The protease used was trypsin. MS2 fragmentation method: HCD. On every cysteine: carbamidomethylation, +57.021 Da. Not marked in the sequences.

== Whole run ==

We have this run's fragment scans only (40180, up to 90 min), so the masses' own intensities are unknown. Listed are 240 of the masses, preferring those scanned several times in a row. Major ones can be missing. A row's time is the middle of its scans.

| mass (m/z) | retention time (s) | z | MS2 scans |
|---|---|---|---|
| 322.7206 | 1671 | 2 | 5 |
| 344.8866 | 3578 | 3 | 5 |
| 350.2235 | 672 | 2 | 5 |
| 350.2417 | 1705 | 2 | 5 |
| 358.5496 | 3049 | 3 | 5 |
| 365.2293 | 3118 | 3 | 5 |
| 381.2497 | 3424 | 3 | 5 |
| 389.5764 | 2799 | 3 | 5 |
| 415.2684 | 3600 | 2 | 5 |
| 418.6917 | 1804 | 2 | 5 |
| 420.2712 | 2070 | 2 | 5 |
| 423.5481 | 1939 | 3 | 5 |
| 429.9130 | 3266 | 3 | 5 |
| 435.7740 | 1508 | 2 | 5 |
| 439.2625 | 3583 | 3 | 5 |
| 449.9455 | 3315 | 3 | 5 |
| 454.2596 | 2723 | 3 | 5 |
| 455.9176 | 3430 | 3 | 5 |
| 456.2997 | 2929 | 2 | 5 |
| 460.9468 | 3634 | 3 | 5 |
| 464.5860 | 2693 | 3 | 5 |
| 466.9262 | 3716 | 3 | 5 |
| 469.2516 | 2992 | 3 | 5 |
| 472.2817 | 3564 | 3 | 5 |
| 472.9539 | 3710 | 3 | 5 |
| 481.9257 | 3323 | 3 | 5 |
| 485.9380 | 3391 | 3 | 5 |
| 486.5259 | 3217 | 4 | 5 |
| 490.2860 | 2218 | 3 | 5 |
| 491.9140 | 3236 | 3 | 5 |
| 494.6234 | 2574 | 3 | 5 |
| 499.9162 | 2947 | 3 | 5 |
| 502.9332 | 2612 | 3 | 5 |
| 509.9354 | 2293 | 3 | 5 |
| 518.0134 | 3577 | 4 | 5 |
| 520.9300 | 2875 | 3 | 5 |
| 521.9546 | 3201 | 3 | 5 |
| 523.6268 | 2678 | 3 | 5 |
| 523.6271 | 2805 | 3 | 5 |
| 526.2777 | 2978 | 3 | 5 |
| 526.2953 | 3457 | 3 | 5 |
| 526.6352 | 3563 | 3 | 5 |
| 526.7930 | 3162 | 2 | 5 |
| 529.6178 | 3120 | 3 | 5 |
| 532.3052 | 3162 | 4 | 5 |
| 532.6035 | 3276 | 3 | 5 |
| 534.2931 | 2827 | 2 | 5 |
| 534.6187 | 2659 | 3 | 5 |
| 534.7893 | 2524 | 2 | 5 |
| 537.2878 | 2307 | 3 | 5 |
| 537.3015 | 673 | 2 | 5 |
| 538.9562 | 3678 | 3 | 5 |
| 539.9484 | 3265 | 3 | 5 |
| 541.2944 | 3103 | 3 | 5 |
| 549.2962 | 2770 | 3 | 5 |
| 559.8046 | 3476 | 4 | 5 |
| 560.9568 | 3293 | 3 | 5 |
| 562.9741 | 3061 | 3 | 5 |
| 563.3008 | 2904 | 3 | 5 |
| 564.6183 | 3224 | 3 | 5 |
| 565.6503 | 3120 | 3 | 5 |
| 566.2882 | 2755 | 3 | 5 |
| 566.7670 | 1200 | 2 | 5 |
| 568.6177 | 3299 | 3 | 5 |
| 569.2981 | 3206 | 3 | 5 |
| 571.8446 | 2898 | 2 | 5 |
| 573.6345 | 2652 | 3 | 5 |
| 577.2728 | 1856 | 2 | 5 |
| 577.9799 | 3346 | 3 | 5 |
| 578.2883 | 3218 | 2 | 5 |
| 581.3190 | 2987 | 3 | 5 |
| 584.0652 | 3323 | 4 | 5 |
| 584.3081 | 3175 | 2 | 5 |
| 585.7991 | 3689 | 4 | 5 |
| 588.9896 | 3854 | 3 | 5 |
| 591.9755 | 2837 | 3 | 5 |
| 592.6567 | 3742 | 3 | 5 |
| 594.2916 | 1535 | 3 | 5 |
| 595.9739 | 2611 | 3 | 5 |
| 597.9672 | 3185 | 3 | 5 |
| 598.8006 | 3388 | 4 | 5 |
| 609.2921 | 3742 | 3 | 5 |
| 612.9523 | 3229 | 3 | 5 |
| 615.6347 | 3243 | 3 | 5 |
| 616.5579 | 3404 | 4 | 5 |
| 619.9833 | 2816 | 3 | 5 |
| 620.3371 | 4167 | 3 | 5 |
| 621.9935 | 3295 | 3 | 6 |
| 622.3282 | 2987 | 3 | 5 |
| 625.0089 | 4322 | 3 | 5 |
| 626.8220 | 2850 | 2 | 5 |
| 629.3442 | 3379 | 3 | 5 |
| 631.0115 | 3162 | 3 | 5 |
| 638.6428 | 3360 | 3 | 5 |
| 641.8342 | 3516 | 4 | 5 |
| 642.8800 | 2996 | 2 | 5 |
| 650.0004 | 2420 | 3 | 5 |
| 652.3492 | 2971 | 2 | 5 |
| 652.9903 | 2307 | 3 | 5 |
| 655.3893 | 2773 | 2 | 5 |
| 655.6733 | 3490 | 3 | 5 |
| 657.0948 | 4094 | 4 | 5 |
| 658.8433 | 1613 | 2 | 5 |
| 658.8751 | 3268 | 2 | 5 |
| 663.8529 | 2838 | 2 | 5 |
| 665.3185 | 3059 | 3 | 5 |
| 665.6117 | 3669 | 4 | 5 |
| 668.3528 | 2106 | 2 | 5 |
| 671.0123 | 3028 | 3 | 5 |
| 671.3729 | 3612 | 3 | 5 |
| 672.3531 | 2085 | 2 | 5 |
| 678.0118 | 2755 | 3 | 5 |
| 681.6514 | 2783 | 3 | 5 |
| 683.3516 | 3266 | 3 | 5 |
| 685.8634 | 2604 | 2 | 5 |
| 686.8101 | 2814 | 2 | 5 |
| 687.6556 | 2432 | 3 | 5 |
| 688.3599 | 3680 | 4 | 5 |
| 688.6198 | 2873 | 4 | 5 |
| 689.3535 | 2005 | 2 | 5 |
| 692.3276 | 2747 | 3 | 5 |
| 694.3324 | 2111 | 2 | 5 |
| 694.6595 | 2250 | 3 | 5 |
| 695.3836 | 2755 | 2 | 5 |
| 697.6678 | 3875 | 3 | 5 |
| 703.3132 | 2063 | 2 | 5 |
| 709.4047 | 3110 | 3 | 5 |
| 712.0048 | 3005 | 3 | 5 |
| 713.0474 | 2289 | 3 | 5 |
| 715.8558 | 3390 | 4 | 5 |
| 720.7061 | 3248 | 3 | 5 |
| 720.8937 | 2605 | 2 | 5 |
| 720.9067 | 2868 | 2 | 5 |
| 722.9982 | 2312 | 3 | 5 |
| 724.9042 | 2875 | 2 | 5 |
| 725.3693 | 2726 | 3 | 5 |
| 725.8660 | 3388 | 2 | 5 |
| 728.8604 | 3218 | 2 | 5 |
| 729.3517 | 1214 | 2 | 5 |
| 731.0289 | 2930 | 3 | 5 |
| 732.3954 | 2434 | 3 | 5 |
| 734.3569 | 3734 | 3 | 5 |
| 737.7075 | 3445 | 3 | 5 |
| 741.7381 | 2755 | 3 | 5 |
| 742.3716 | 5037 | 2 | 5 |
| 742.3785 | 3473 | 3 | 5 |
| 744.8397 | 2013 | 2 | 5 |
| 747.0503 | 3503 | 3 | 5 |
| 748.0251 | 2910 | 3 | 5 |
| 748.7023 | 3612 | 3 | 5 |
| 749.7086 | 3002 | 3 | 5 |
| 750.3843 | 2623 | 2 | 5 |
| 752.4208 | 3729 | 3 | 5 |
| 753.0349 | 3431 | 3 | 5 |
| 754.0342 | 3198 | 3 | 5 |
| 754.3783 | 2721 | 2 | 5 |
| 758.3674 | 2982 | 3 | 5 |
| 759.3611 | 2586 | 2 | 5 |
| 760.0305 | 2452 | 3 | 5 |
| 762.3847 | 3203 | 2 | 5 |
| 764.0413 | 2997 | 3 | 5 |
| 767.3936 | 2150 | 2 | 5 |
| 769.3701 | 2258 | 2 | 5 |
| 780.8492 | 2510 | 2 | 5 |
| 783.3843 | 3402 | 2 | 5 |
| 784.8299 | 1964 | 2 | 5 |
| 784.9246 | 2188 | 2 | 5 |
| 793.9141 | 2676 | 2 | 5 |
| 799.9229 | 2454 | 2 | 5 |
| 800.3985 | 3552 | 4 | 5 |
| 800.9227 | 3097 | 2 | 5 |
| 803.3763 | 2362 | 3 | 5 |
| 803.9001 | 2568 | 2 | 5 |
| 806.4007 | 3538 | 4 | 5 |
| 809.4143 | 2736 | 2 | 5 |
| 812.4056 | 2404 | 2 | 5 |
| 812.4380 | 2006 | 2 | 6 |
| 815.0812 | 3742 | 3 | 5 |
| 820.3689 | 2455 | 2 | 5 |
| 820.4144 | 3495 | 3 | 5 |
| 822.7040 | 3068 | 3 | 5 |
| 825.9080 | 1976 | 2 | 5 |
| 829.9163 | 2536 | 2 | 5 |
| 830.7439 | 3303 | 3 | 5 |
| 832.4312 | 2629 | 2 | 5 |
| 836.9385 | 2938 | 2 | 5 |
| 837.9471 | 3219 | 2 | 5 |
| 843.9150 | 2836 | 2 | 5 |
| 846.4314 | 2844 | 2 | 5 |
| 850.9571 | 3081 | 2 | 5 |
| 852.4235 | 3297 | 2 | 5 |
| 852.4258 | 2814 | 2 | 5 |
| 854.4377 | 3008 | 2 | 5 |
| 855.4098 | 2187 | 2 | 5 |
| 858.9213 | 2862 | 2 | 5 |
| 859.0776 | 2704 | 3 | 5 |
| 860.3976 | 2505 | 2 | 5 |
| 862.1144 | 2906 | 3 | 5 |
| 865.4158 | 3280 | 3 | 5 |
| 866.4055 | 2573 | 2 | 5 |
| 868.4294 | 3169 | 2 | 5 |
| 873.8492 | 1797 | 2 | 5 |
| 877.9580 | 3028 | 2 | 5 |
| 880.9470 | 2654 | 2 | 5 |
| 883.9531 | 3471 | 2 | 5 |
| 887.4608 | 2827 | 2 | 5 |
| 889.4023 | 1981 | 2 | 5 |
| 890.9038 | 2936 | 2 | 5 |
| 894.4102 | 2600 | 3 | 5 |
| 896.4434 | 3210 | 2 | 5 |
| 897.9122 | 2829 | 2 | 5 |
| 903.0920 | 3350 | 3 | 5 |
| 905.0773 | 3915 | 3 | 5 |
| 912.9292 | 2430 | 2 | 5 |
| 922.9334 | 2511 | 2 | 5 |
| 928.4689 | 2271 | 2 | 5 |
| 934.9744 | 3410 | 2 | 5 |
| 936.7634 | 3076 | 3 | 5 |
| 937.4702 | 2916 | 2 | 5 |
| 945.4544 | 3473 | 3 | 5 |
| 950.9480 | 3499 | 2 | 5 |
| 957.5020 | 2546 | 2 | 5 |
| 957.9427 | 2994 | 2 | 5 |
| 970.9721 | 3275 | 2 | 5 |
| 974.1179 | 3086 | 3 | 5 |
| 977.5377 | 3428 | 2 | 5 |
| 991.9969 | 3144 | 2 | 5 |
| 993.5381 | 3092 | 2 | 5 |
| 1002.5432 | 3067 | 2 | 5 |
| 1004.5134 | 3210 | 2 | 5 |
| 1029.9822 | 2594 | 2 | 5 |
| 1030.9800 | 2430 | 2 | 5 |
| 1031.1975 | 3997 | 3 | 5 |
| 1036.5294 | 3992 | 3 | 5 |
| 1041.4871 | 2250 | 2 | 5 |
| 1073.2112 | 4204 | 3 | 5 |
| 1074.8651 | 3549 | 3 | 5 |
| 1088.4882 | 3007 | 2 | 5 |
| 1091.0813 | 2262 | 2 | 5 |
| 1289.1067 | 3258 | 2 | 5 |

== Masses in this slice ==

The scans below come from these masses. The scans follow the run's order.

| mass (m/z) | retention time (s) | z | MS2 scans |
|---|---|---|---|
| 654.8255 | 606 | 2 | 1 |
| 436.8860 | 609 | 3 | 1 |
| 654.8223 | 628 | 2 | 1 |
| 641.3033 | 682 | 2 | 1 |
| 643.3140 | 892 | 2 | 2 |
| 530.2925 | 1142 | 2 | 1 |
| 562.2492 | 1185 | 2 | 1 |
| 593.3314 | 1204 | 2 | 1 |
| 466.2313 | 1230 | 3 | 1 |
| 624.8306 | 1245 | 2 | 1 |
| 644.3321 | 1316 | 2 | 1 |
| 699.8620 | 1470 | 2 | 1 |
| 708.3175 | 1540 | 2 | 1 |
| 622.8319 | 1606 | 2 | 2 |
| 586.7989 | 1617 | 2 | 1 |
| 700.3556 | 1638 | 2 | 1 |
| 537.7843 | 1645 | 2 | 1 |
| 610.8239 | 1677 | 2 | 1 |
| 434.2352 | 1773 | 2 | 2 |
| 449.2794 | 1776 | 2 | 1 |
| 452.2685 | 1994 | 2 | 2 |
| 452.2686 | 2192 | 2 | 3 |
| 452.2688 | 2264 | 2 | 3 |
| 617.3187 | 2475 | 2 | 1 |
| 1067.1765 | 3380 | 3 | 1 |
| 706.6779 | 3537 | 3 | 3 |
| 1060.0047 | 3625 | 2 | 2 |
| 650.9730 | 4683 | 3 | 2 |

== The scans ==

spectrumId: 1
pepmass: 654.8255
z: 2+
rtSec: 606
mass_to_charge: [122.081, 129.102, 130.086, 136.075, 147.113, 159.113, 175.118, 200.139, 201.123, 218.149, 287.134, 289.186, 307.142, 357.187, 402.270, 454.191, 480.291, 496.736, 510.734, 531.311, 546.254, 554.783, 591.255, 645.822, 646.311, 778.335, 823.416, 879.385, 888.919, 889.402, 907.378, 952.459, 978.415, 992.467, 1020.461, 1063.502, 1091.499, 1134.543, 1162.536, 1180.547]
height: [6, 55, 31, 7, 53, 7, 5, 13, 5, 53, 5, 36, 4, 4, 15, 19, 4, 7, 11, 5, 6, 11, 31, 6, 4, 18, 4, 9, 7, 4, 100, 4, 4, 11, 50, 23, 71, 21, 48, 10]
Hits:
#1 AEREYEEIAAK | 0.99
Peak assignments:
  147.113 y1
  218.149 y2
  289.186 y3
  402.270 y4
  531.311 y5
  823.416 y7
  952.459 y8
  554.783 y9(2+)
  357.187 b3
  778.335 b6
  907.378 b7
  454.191 b7(2+)
  1020.461 b8
  510.734 b8(2+)
  1091.499 b9
  546.254 b9(2+)
  1162.536 b10
  129.102 y1-H2O
  130.086 y1-NH3
  200.139 y2-H2O
  201.123 y2-NH3
  879.385 a7
  992.467 a8
  1063.502 a9
  1134.543 a10
  645.822 p-H2O(2+)
  646.311 p-NH3(2+)
  136.075 immonium Y

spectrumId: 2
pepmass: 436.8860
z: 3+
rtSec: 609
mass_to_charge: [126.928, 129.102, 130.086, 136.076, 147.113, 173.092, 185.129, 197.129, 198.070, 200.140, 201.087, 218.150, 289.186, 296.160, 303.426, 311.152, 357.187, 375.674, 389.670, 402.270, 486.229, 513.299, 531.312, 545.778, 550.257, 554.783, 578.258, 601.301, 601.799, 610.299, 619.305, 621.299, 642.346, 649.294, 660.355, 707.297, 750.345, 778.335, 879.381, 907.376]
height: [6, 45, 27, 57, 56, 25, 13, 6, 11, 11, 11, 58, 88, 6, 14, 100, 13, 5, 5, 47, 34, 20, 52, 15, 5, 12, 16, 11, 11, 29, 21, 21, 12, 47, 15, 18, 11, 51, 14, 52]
Same neutral mass as scan 1, at another charge and at about the same time. Recurring here: that scan's b6, b7, y1, y2, y3, y4, y5 and y9(2+).
Hits:
#1 AEREYEEIAAK | 0.99
Peak assignments:
  147.113 y1
  218.150 y2
  289.186 y3
  402.270 y4
  531.312 y5
  660.355 y6
  554.783 y9(2+)
  619.305 y10(2+)
  201.087 b2
  357.187 b3
  486.229 b4
  649.294 b5
  778.335 b6
  389.670 b6(2+)
  907.376 b7
  129.102 y1-H2O
  130.086 y1-NH3
  200.140 y2-H2O
  513.299 y5-H2O
  642.346 y6-H2O
  545.778 y9-H2O(2+)
  610.299 y10-H2O(2+)
  173.092 a2
  621.299 a5
  750.345 a6
  879.381 a7
  185.129 internal-IA
  578.258 internal-EREY
  136.076 immonium Y

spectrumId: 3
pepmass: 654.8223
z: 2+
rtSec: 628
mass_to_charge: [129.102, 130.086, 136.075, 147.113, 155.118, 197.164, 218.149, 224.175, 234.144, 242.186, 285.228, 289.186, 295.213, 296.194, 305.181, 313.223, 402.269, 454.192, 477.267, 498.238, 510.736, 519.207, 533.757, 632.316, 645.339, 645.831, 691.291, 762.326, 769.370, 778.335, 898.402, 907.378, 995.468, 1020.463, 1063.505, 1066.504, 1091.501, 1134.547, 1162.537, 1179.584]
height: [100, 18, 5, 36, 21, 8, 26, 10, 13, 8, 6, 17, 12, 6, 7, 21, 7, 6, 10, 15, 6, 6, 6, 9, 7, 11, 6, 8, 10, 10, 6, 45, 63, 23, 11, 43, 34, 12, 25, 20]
The same neutral mass as scan 2, in a different charge state and at about the same time. Recurring here: that scan's b6, b7, y1, y2, y3 and y4.
Hits:
#1 AEREYEEIAAK | 0.99
Peak assignments:
  147.113 y1
  218.149 y2
  289.186 y3
  402.269 y4
  778.335 b6
  907.378 b7
  454.192 b7(2+)
  1020.463 b8
  510.736 b8(2+)
  1091.501 b9
  1162.537 b10
  129.102 y1-H2O
  130.086 y1-NH3
  1063.505 a9
  1134.547 a10
  136.075 immonium Y
Probable second peptide in the scan: KLAPEYETAASK [z=2] - y2 234.144, b2 242.186, y3 305.181, b3 313.223, y5 477.267, y7 769.370, y9 995.468, y10 1066.504, y11 1179.584

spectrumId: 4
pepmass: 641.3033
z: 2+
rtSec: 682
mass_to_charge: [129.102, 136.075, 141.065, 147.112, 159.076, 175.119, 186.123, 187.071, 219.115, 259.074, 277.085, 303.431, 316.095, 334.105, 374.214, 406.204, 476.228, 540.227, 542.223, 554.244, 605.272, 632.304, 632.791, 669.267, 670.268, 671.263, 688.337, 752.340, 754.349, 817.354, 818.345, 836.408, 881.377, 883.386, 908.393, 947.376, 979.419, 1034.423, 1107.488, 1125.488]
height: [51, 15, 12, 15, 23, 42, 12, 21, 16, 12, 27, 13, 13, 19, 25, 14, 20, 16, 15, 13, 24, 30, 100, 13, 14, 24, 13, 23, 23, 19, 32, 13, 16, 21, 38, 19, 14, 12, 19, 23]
Hits:
#1 RCEFSVEAQR | 0.90
Peak assignments:
  175.119 y1
  374.214 y3
  1125.488 y9
  908.393 b7
  1107.488 b9
  554.244 b9(2+)
  632.304 p-H2O(2+)
  632.791 p-NH3(2+)

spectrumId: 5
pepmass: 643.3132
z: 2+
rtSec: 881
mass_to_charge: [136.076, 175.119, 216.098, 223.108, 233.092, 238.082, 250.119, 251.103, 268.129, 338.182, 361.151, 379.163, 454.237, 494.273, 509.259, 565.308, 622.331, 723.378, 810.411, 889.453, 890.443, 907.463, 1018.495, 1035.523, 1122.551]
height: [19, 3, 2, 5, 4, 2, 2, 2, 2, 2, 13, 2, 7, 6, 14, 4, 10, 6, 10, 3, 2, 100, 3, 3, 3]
Hits:
#1 YSQPSTGAGVYR | 0.99
Peak assignments:
  175.119 y1
  338.182 y2
  494.273 y4
  565.308 y5
  622.331 y6
  723.378 y7
  810.411 y8
  907.463 y9
  454.237 y9(2+)
  1035.523 y10
  1122.551 y11
  251.103 b2
  379.163 b3
  889.453 y9-H2O
  890.443 y9-NH3
  1018.495 y10-NH3
  509.259 y10-H2O(2+)
  233.092 b2-H2O
  361.151 b3-H2O
  223.108 a2
  216.098 internal-SQ
  136.076 immonium Y

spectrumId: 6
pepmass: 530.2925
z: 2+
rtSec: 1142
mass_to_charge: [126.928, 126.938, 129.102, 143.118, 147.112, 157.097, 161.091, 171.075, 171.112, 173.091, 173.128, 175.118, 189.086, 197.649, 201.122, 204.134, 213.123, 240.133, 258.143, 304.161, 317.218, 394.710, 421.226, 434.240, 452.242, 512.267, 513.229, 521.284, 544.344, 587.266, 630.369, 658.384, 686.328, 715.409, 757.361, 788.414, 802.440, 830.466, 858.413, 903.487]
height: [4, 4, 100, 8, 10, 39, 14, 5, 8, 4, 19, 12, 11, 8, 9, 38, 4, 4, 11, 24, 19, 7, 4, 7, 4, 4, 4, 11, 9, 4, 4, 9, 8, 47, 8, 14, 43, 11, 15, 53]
Hits:
#1 GVTSGNNLLGK | 0.99
Peak assignments:
  147.112 y1
  204.134 y2
  317.218 y3
  544.344 y5
  658.384 y6
  715.409 y7
  802.440 y8
  903.487 y9
  452.242 y9(2+)
  157.097 b2
  258.143 b3
  240.133 b3-H2O
  129.102 a2
  521.284 p-H2O(2+)
  143.118 internal-LG-CO
  161.091 internal-TS-CO
  171.075 internal-TS-H2O
  171.112 internal-LG
  173.128 internal-VT-CO
  189.086 internal-TS
  201.122 internal-VT

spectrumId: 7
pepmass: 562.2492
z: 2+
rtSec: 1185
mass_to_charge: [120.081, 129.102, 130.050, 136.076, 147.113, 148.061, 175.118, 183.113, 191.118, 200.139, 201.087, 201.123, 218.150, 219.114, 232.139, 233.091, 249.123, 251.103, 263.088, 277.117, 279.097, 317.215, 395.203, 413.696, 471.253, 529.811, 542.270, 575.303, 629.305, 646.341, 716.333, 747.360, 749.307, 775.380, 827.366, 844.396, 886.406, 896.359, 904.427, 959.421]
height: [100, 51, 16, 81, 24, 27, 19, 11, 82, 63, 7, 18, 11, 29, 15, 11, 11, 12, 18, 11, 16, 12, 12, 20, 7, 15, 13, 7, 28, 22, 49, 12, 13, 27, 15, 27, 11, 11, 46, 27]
Hits:
#1 YDQSSFYGR isolated at M+1 | 0.99
Peak assignments:
  175.118 y1
  232.139 y2
  395.203 y3
  542.270 y4
  629.305 y5
  716.333 y6
  844.396 y7
  959.421 y8
  279.097 b2
  827.366 y7-NH3
  413.696 y7-H2O(2+)
  251.103 a2
  120.081 immonium F
  136.076 immonium Y

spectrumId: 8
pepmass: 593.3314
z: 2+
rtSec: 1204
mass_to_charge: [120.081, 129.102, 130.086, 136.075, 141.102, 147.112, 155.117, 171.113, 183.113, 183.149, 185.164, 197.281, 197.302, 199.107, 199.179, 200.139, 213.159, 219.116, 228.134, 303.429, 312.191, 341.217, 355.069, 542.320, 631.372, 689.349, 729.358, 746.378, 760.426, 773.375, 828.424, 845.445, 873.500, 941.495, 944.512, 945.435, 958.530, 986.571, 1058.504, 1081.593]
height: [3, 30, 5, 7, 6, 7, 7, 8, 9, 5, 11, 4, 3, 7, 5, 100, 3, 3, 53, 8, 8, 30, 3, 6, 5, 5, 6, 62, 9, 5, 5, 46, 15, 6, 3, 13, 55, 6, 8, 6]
Hits:
#1 NILVGNNNTVK | 0.99
Peak assignments:
  147.112 y1
  689.349 y6
  746.378 y7
  845.445 y8
  958.530 y9
  228.134 b2
  341.217 b3
  129.102 y1-H2O
  130.086 y1-NH3
  828.424 y8-NH3
  941.495 y9-NH3
  200.139 a2
  185.164 internal-LV-CO
  213.159 internal-LV

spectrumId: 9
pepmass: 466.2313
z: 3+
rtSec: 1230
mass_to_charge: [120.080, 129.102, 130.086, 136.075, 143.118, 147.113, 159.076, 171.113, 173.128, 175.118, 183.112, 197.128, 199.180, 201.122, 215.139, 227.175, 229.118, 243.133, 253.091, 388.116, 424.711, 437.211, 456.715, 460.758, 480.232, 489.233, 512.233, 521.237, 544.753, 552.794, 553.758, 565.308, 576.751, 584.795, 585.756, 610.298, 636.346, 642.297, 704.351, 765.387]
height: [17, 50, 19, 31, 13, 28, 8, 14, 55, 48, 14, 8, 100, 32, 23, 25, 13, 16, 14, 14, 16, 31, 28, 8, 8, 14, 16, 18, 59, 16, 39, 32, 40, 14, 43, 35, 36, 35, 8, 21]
Hits:
#1 LLEEM[Oxidation]EAKFDR | 0.99
Peak assignments:
  175.118 y1
  437.211 y3
  565.308 y4
  636.346 y5
  765.387 y6
  456.715 y7(2+)
  521.237 y8(2+)
  585.756 y9(2+)
  642.297 y10(2+)
  227.175 b2
  489.233 y8-CH4SO(2+)
  512.233 y8-H2O(2+)
  553.758 y9-CH4SO(2+)
  576.751 y9-H2O(2+)
  610.298 y10-CH4SO(2+)
  199.180 a2
  215.139 internal-LE-CO
  243.133 internal-LE
  120.080 immonium F

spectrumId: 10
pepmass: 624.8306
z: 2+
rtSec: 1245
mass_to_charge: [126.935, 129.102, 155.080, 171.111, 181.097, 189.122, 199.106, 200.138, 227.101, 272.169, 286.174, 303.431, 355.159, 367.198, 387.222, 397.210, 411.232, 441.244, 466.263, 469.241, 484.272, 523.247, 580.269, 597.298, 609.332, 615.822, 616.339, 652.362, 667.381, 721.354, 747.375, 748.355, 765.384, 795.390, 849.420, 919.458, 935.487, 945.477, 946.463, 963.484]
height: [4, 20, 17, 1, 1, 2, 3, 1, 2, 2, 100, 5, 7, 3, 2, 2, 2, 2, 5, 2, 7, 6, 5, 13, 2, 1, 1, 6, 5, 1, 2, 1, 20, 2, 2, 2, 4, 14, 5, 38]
Hits:
#1 GGKPEQPAPTPGL | 0.99
Peak assignments:
  189.122 y2
  286.174 y3
  387.222 y4
  484.272 y5
  652.362 y7
  469.241 b5
  597.298 b6
  765.384 b8
  963.484 b10
  171.111 y2-H2O
  466.263 y5-H2O
  580.269 b6-NH3
  747.375 b8-H2O
  748.355 b8-NH3
  945.477 b10-H2O
  946.463 b10-NH3
  441.244 a5
  935.487 a10
  615.822 p-H2O(2+)
  155.080 internal-PG
  181.097 internal-PT-H2O
  199.106 internal-PT
  227.101 internal-PE
  355.159 internal-PEQ
  367.198 internal-PAPT
  523.247 internal-PEQPA

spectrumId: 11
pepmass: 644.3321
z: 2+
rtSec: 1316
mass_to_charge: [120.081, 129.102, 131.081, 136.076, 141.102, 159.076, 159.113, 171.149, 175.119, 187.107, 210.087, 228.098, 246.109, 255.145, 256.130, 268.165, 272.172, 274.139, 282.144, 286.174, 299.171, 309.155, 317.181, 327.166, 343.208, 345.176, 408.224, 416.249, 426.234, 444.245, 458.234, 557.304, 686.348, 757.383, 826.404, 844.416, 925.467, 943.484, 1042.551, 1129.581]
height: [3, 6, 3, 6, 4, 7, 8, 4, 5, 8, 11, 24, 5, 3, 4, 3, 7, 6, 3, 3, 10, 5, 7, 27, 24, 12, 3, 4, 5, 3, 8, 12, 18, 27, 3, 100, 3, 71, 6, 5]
Hits:
#1 ASSVVSAEVDAPR | 0.99
Peak assignments:
  175.119 y1
  272.172 y2
  343.208 y3
  458.234 y4
  557.304 y5
  686.348 y6
  757.383 y7
  844.416 y8
  943.484 y9
  1042.551 y10
  1129.581 y11
  159.076 b2
  246.109 b3
  345.176 b4
  444.245 b5
  255.145 y2-NH3
  826.404 y8-H2O
  925.467 y9-H2O
  228.098 b3-H2O
  327.166 b4-H2O
  426.234 b5-H2O
  131.081 a2
  317.181 a4
  416.249 a5
  159.113 internal-SV-CO
  187.107 internal-SV
  256.130 internal-SSV-H2O
  268.165 internal-SVV-H2O
  274.139 internal-SSV
  286.174 internal-SVV

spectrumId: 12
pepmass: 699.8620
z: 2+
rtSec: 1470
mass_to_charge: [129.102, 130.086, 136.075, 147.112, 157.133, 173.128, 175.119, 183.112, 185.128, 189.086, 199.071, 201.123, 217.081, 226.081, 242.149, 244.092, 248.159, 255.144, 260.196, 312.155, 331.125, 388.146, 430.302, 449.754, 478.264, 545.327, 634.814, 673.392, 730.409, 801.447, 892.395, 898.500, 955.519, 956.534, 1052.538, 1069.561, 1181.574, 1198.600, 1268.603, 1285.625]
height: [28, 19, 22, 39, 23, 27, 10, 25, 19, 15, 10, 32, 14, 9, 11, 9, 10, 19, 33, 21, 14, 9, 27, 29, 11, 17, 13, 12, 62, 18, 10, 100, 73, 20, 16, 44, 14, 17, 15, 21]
Hits:
#1 ISENGPAGQDGILK | 0.99
Peak assignments:
  147.112 y1
  260.196 y2
  430.302 y4
  545.327 y5
  673.392 y6
  730.409 y7
  801.447 y8
  898.500 y9
  449.754 y9(2+)
  955.519 y10
  478.264 y10(2+)
  1069.561 y11
  1198.600 y12
  1285.625 y13
  201.123 b2
  129.102 y1-H2O
  130.086 y1-NH3
  1052.538 y11-NH3
  1181.574 y12-NH3
  1268.603 y13-NH3
  634.814 y13-NH3(2+)
  183.112 b2-H2O
  312.155 b3-H2O
  173.128 a2
  189.086 internal-SE-CO
  199.071 internal-SE-H2O
  217.081 internal-SE
  226.081 internal-EN-H2O
  244.092 internal-EN
  331.125 internal-SEN
  388.146 internal-SENG

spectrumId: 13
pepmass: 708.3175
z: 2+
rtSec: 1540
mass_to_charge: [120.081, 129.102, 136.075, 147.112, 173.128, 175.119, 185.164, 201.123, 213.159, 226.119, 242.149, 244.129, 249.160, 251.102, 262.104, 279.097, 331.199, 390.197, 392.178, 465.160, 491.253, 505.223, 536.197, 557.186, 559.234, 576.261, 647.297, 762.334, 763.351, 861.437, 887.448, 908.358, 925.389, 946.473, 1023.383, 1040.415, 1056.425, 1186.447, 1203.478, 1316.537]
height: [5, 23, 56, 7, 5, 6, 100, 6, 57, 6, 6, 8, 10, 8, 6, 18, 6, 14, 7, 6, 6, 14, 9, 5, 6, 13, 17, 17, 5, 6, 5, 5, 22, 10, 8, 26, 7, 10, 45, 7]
Hits:
#1 VLYDYDAADKNE | 0.99
Peak assignments:
  262.104 y2
  390.197 y3
  505.223 y4
  576.261 y5
  647.297 y6
  762.334 y7
  925.389 y8
  1040.415 y9
  1203.478 y10
  213.159 b2
  491.253 b4
  559.234 y5-NH3
  908.358 y8-NH3
  1023.383 y9-NH3
  1186.447 y10-NH3
  185.164 a2
  244.129 internal-DK
  251.102 internal-YD-CO
  279.097 internal-YD
  392.178 internal-LYD
  465.160 internal-DYDA
  557.186 internal-YDYD
  136.075 immonium Y

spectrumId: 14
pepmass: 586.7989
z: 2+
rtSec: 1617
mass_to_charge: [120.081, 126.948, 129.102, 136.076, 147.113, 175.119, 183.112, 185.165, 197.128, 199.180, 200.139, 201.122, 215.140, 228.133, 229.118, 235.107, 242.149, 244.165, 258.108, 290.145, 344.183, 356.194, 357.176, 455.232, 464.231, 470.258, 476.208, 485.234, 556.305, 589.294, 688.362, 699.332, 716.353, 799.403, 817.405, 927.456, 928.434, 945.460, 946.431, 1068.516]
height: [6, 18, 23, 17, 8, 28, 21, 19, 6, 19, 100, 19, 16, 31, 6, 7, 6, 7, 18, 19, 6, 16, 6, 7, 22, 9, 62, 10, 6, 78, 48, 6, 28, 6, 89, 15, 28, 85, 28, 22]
Hits:
#1 NLQEVIGEDR | 0.99
Peak assignments:
  175.119 y1
  290.145 y2
  476.208 y4
  589.294 y5
  688.362 y6
  817.405 y7
  945.460 y8
  228.133 b2
  356.194 b3
  485.234 b4
  927.456 y8-H2O
  928.434 y8-NH3
  464.231 y8-H2O(2+)
  200.139 a2
  201.122 internal-EV-CO
  229.118 internal-EV
  242.149 internal-LQ
  258.108 internal-QE
  357.176 internal-QEV
  470.258 internal-LQEV

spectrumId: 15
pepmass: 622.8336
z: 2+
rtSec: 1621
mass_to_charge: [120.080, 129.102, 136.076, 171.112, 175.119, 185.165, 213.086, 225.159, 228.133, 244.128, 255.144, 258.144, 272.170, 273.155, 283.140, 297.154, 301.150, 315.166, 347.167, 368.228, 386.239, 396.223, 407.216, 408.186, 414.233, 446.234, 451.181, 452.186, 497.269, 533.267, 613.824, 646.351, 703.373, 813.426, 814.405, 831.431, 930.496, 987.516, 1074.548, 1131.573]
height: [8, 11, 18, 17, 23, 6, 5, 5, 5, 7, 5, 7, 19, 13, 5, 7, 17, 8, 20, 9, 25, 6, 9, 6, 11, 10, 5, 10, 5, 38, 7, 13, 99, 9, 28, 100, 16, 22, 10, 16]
Hits:
#1 LGSGVQGLSVGDR | 0.99
Peak assignments:
  175.119 y1
  347.167 y3
  446.234 y4
  533.267 y5
  646.351 y6
  703.373 y7
  831.431 y8
  930.496 y9
  987.516 y10
  1074.548 y11
  1131.573 y12
  171.112 b2
  258.144 b3
  315.166 b4
  414.233 b5
  813.426 y8-H2O
  814.405 y8-NH3
  407.216 y8-H2O(2+)
  297.154 b4-H2O
  396.223 b5-H2O
  386.239 a5
  613.824 p-H2O(2+)
  228.133 internal-VQ
  244.128 internal-SGV
  301.150 internal-GSGV

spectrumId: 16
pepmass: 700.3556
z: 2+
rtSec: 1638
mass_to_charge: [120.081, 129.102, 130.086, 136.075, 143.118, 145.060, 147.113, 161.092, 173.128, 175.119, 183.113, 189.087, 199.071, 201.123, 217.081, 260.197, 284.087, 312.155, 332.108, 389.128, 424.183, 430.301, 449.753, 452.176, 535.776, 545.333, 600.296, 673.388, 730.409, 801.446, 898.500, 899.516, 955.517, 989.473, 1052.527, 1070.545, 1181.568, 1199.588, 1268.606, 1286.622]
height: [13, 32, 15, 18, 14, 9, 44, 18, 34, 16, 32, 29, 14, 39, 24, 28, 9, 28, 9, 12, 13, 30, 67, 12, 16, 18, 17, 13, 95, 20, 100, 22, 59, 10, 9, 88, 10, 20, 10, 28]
Compared with scan 12, the neutral mass is about 0.99 Da heavier. Shared peaks include scan 12's y4, y5, y6, y7, y8, y9, y9(2+) and y10. Shifted by that mass: that scan's y11 to 1070.545, y12 to 1199.588, y13 to 1286.622.
Hits:
#1 ISEN[Deamidated]GPAGQDGILK | 0.99
Peak assignments:
  147.113 y1
  260.197 y2
  430.301 y4
  545.333 y5
  673.388 y6
  730.409 y7
  801.446 y8
  898.500 y9
  449.753 y9(2+)
  955.517 y10
  1070.545 y11
  535.776 y11(2+)
  1199.588 y12
  600.296 y12(2+)
  1286.622 y13
  201.123 b2
  129.102 y1-H2O
  130.086 y1-NH3
  1052.527 y11-H2O
  1181.568 y12-H2O
  1268.606 y13-H2O
  183.113 b2-H2O
  312.155 b3-H2O
  173.128 a2
  189.087 internal-SE-CO
  199.071 internal-SE-H2O
  217.081 internal-SE
  332.108 internal-SEN[Deamidated]
  389.128 internal-SEN[Deamidated]G

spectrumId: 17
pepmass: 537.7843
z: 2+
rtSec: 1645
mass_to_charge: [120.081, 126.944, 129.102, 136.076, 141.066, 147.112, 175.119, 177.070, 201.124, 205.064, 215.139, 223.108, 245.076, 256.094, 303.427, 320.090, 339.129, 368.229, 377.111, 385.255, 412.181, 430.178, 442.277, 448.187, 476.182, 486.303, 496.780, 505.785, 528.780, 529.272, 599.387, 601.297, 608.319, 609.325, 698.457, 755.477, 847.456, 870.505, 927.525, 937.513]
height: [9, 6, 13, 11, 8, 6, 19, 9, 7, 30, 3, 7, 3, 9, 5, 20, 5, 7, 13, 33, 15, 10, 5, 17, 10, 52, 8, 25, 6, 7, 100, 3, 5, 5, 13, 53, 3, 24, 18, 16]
Hits:
#1 M[Oxidation]GDGVITPLR | 0.99
Peak assignments:
  175.119 y1
  385.255 y3
  486.303 y4
  599.387 y5
  698.457 y6
  755.477 y7
  870.505 y8
  927.525 y9
  205.064 b2
  320.090 b3
  377.111 b4
  476.182 b5
  368.229 y3-NH3
  141.066 b2-CH4SO
  256.094 b3-CH4SO
  412.181 b5-CH4SO
  177.070 a2
  448.187 a5
  505.785 p-CH4SO(2+)
  528.780 p-H2O(2+)
  529.272 p-NH3(2+)
  215.139 internal-IT

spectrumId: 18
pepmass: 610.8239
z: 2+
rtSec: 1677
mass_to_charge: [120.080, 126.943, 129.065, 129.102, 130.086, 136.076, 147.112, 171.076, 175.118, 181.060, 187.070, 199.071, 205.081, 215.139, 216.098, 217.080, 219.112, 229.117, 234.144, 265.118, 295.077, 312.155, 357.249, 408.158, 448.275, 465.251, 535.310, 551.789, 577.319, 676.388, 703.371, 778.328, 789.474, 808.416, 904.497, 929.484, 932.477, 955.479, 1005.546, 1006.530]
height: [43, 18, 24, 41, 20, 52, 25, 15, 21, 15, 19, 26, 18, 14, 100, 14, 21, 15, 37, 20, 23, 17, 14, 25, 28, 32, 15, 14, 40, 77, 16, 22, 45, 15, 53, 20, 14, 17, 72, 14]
Hits:
#1 TNTDIVETISK | 0.99
Peak assignments:
  147.112 y1
  234.144 y2
  448.275 y4
  577.319 y5
  676.388 y6
  789.474 y7
  904.497 y8
  1005.546 y9
  216.098 b2
  129.102 y1-H2O
  130.086 y1-NH3
  551.789 y10-NH3(2+)
  199.071 b2-NH3
  215.139 internal-TI
  217.080 internal-TD
  229.117 internal-DI

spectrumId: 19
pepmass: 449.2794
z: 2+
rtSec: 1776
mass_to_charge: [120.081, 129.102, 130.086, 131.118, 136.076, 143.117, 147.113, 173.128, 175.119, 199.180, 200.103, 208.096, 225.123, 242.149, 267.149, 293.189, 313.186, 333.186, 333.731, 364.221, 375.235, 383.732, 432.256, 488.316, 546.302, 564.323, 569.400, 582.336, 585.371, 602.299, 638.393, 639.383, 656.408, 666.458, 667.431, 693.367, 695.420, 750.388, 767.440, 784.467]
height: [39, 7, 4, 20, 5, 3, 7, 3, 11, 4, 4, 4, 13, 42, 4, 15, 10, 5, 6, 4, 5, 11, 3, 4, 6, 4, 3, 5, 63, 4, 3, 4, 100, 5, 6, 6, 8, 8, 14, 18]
Hits:
#1 IQAPLSIR | 0.85
#2 IQAPNVKK | 0.10
More than one sequence is compatible with the scan.
Peak assignments for the first candidate:
  175.119 y1
  375.235 y3
  488.316 y4
  585.371 y5
  293.189 y5(2+)
  656.408 y6
  784.467 y7
  242.149 b2
  313.186 b3
  638.393 y6-H2O
  639.383 y6-NH3
  767.440 y7-NH3
  383.732 y7-H2O(2+)
  225.123 b2-NH3
  200.103 internal-QA

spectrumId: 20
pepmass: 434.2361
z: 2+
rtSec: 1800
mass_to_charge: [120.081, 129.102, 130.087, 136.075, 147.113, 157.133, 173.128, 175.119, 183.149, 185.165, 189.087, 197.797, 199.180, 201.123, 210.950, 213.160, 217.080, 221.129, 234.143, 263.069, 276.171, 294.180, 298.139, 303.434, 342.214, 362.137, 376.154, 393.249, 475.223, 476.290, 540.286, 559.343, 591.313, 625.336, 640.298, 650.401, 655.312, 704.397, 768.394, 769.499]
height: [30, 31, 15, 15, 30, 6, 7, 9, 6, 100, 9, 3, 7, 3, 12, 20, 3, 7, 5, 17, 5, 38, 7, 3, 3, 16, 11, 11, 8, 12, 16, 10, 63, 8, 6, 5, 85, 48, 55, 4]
Hits:
#1 VLDM[Oxidation]VFK | 0.99
Peak assignments:
  147.113 y1
  294.180 y2
  393.249 y3
  540.286 y4
  655.312 y5
  768.394 y6
  213.160 b2
  475.223 b4
  129.102 y1-H2O
  130.087 y1-NH3
  276.171 y2-H2O
  476.290 y4-CH4SO
  591.313 y5-CH4SO
  704.397 y6-CH4SO
  185.165 a2
  263.069 internal-DM[Oxidation]
  362.137 internal-DM[Oxidation]V
  376.154 internal-LDM[Oxidation]
  120.081 immonium F

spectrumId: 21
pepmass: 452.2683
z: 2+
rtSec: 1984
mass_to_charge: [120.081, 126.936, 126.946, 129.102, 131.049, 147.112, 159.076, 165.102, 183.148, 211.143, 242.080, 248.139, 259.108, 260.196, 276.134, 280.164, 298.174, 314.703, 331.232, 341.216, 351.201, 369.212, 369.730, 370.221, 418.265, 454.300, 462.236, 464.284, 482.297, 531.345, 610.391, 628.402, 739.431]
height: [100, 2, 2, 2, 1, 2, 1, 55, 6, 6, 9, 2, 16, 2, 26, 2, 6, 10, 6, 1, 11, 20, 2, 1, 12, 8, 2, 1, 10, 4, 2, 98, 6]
Hits:
#1 FQPLSALK | 0.98
Peak assignments:
  147.112 y1
  260.196 y2
  331.232 y3
  418.265 y4
  531.345 y5
  628.402 y6
  314.703 y6(2+)
  276.134 b2
  129.102 y1-H2O
  610.391 y6-H2O
  739.431 y7-NH3
  369.730 y7-H2O(2+)
  370.221 y7-NH3(2+)
  259.108 b2-NH3
  248.139 a2
  159.076 internal-SA
  183.148 internal-PL-CO
  211.143 internal-PL
  280.164 internal-PLS-H2O
  298.174 internal-PLS
  369.212 internal-PLSA
  482.297 internal-PLSAL
  120.081 immonium F

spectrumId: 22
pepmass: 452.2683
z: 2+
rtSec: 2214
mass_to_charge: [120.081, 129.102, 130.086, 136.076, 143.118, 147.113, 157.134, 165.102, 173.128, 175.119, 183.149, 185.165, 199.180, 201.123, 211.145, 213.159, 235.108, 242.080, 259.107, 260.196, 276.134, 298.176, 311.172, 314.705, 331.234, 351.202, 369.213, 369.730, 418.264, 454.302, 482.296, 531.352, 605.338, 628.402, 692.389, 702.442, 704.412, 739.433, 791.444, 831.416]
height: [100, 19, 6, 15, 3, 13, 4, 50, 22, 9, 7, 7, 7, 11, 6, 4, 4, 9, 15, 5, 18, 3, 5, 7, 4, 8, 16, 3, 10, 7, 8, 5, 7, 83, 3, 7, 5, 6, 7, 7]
Same precursor as scan 21, but 4 min later. Recurring here: scan 21's b2, y1, y2, y3, y4, y5, y6 and y6(2+).
Hits:
#1 FQPLSALK | 0.95
Peak assignments:
  147.113 y1
  260.196 y2
  331.234 y3
  418.264 y4
  531.352 y5
  628.402 y6
  314.705 y6(2+)
  276.134 b2
  129.102 y1-H2O
  130.086 y1-NH3
  201.123 y4-NH3(2+)
  739.433 y7-NH3
  369.730 y7-H2O(2+)
  259.107 b2-NH3
  183.149 internal-PL-CO
  211.145 internal-PL
  298.176 internal-PLS
  369.213 internal-PLSA
  482.296 internal-PLSAL
  120.081 immonium F

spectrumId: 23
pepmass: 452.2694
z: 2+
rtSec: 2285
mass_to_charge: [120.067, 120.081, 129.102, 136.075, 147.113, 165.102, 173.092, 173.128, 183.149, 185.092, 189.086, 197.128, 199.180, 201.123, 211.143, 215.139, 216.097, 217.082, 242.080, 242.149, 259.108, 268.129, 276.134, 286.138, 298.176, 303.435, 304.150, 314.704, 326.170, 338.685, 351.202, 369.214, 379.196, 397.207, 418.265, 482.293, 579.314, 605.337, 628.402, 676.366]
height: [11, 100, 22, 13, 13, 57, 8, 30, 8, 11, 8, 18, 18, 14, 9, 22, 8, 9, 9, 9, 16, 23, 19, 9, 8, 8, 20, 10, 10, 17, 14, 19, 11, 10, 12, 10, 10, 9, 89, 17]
Hits:
#1 FQPLSALK | 0.40
Peak assignments:
  147.113 y1
  418.265 y4
  628.402 y6
  314.704 y6(2+)
  276.134 b2
  129.102 y1-H2O
  201.123 y4-NH3(2+)
  259.108 b2-NH3
  298.176 internal-PLS
  369.214 internal-PLSA
  482.293 internal-PLSAL
  120.081 immonium F

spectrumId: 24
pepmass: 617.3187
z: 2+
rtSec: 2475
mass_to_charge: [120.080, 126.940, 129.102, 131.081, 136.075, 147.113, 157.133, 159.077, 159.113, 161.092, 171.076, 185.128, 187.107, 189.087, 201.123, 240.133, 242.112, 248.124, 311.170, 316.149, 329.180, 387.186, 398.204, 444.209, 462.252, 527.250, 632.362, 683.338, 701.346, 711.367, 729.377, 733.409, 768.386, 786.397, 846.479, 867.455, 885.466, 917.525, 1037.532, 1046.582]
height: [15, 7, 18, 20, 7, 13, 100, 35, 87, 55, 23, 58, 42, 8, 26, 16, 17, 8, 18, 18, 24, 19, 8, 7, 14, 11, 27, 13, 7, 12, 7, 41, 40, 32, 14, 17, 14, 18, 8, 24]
Hits:
#1 AIGSIDATGVTSAA | 0.99
Peak assignments:
  161.092 y2
  248.124 y3
  185.128 b2
  329.180 b4
  729.377 b8
  786.397 b9
  885.466 b10
  311.170 b4-H2O
  711.367 b8-H2O
  768.386 b9-H2O
  867.455 b10-H2O
  157.133 a2
  131.081 internal-TG-CO
  159.077 internal-TG
  171.076 internal-TS-H2O
  189.087 internal-TS
  201.123 internal-SI
  316.149 internal-SID
  387.186 internal-SIDA

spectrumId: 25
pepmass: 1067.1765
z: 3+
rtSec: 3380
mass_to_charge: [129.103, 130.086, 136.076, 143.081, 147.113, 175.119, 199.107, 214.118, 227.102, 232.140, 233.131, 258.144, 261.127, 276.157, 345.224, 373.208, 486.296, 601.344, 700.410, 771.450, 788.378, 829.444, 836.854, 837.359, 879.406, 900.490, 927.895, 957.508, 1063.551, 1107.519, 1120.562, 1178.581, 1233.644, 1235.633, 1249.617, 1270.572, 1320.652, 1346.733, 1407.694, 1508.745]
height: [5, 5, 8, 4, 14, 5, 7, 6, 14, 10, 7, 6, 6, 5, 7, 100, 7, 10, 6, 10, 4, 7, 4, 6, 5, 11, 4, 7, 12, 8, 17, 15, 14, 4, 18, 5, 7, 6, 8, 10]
Hits:
#1 MISM[Dioxidation]KQQDLYDM[Oxidation]SAYILYQNQTIPEK | 0.25
#2 M[Dioxidation]ISMKQQDLYDM[Oxidation]SAYILYQNQTIPEK | 0.10
These differ only in where the modification sits.
Peak assignments for the first candidate:
  147.113 y1
  276.157 y2
  373.208 y3
  486.296 y4
  829.444 y7
  957.508 y8
  1120.562 y9
  1233.644 y10
  1346.733 y11
  879.406 b7
  1107.519 b9
  1270.572 b10
  129.103 y1-H2O
  130.086 y1-NH3
  258.144 y2-H2O
  836.854 b14-H2O(2+)
  199.107 internal-PE-CO
  227.102 internal-PE
  136.076 immonium Y
  837.359 b14-H2O(2+) isotope

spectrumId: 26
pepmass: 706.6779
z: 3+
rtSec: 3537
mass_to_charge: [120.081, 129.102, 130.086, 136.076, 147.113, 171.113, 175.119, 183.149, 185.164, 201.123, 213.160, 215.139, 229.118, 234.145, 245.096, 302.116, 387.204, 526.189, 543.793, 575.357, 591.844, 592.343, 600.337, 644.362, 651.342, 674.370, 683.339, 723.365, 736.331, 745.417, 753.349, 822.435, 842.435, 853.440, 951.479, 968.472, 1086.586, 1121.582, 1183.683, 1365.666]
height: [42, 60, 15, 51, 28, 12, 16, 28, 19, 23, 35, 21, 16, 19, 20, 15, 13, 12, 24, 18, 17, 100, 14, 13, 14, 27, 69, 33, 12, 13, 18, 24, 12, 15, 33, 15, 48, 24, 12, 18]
Hits:
#1 GADNGQPIPM[Oxidation]GLEVFENVSK | 0.90
Peak assignments:
  147.113 y1
  234.145 y2
  723.365 y6
  822.435 y7
  951.479 y8
  1121.582 y10
  1365.666 y12
  683.339 y12(2+)
  753.349 b8
  129.102 y1-H2O
  130.086 y1-NH3
  651.342 y12-CH4SO(2+)
  526.189 b6-NH3
  736.331 b8-NH3
  302.116 internal-PM[Oxidation]G
  120.081 immonium F

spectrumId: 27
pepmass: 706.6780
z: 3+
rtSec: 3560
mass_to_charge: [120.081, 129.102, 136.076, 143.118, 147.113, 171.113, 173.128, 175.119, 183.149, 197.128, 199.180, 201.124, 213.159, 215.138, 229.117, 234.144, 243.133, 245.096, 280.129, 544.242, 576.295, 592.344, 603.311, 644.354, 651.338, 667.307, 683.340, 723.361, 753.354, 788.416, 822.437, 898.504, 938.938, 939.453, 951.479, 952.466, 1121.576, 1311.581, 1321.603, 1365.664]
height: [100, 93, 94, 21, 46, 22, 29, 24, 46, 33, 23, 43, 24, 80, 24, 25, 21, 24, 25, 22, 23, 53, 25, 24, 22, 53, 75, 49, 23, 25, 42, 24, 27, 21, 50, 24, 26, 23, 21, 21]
The same precursor as scan 26 and at about the same time. Recurring here: scan 26's y1, y2, y6, y7, y8, y10, y12 and y12(2+).
Hits:
#1 GADNGQPIPM[Oxidation]GLEVFENVSK | 0.90
Peak assignments:
  147.113 y1
  234.144 y2
  576.295 y5
  723.361 y6
  822.437 y7
  951.479 y8
  1121.576 y10
  1365.664 y12
  683.340 y12(2+)
  788.416 y14(2+)
  753.354 b8
  129.102 y1-H2O
  651.338 y12-CH4SO(2+)
  544.242 internal-PM[Oxidation]GLE
  120.081 immonium F

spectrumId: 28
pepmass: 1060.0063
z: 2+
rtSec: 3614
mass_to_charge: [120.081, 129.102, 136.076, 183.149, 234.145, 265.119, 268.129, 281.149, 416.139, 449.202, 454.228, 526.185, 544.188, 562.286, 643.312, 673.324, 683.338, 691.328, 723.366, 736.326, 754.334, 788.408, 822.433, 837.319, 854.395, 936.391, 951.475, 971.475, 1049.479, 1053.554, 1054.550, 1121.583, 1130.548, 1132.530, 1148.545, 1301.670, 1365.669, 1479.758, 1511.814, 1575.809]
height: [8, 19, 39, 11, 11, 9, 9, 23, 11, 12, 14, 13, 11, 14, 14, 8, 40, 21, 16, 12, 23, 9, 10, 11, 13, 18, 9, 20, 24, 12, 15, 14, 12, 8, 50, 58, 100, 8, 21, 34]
Compared with scan 27, this peptide measures about 0.99 Da heavier. Recurring here: that scan's y2, y6, y7, y8, y10, y12, y12(2+) and y14(2+). Moved by the same mass: scan 27's b8 to 754.334.
Hits:
#1 GADN[Deamidated]GQPIPM[Oxidation]GLEVFENVSK | 0.85
Peak assignments:
  234.145 y2
  723.366 y6
  822.433 y7
  951.475 y8
  1121.583 y10
  1365.669 y12
  683.338 y12(2+)
  1575.809 y14
  788.408 y14(2+)
  416.139 b5
  754.334 b8
  129.102 y1-H2O
  1301.670 y12-CH4SO
  1511.814 y14-CH4SO
  526.185 b6-H2O
  736.326 b8-H2O
  643.312 internal-PM[Oxidation]GLEV
  120.081 immonium F

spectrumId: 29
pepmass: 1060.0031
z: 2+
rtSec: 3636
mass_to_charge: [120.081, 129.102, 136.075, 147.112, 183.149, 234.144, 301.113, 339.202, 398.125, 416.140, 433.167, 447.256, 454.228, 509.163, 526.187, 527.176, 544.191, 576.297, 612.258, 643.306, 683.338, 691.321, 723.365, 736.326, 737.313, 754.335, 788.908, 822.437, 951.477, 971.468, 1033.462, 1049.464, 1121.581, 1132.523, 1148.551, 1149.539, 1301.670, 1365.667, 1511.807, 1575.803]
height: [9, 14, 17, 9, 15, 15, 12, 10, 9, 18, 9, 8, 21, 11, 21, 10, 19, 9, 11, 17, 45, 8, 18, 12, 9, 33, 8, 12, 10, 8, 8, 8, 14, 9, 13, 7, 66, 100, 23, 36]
The same precursor as scan 28 and at about the same time. Recurring here: scan 28's y2, y6, y7, y8, y10, y12, y12(2+) and y14.
Hits:
#1 GADN[Deamidated]GQPIPM[Oxidation]GLEVFENVSK | 0.90
Peak assignments:
  147.112 y1
  234.144 y2
  447.256 y4
  576.297 y5
  723.365 y6
  822.437 y7
  951.477 y8
  1121.581 y10
  1365.667 y12
  683.338 y12(2+)
  1575.803 y14
  416.140 b5
  754.335 b8
  129.102 y1-H2O
  1301.670 y12-CH4SO
  1511.807 y14-CH4SO
  398.125 b5-H2O
  526.187 b6-H2O
  527.176 b6-NH3
  736.326 b8-H2O
  737.313 b8-NH3
  301.113 internal-N[Deamidated]GQ
  339.202 internal-QPI
  643.306 internal-PM[Oxidation]GLEV
  120.081 immonium F

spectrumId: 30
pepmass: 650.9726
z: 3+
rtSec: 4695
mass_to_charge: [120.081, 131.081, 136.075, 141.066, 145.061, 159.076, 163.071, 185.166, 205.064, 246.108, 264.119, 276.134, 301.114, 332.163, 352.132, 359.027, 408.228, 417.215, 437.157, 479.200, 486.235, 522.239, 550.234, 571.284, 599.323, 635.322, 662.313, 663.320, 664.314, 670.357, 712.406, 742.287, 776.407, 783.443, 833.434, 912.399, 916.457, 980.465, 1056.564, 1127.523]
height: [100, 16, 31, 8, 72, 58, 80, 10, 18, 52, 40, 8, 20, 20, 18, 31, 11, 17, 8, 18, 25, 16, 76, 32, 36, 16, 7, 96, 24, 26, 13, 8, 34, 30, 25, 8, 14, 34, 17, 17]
Hits: not identified

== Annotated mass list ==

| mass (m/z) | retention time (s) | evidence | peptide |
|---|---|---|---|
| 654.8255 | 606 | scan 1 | AEREYEEIAAK |
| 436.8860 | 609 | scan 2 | AEREYEEIAAK |
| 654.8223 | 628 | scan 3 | AEREYEEIAAK |
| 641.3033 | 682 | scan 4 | RCEFSVEAQR |
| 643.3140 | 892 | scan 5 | YSQPSTGAGVYR |
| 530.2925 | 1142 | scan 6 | GVTSGNNLLGK |
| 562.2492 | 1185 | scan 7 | YDQSSFYGR isolated at M+1 |
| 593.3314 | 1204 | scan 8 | NILVGNNNTVK |
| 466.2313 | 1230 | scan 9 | LLEEM[Oxidation]EAKFDR |
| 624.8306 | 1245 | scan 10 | GGKPEQPAPTPGL |
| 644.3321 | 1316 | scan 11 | ASSVVSAEVDAPR |
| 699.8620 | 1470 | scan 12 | ISENGPAGQDGILK |
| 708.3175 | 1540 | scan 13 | VLYDYDAADKNE |
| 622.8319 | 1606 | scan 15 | LGSGVQGLSVGDR |
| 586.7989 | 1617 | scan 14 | NLQEVIGEDR |
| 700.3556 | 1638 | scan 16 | ISEN[Deamidated]GPAGQDGILK |
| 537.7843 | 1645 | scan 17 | M[Oxidation]GDGVITPLR |
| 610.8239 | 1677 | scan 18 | TNTDIVETISK |
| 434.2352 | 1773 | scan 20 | VLDM[Oxidation]VFK |
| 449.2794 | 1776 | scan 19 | IQAPLSIR |
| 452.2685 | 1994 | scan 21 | FQPLSALK |
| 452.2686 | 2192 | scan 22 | FQPLSALK |
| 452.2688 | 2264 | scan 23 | FQPLSALK (only a guess) |
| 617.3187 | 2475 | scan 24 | AIGSIDATGVTSAA |
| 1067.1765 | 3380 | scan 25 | MISM[Dioxidation]KQQDLYDM[Oxidation]SAYILYQNQTIPEK (only a guess) |
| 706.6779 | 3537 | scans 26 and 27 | GADNGQPIPM[Oxidation]GLEVFENVSK |
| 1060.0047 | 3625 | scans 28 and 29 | GADN[Deamidated]GQPIPM[Oxidation]GLEVFENVSK |
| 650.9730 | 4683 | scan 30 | not assigned |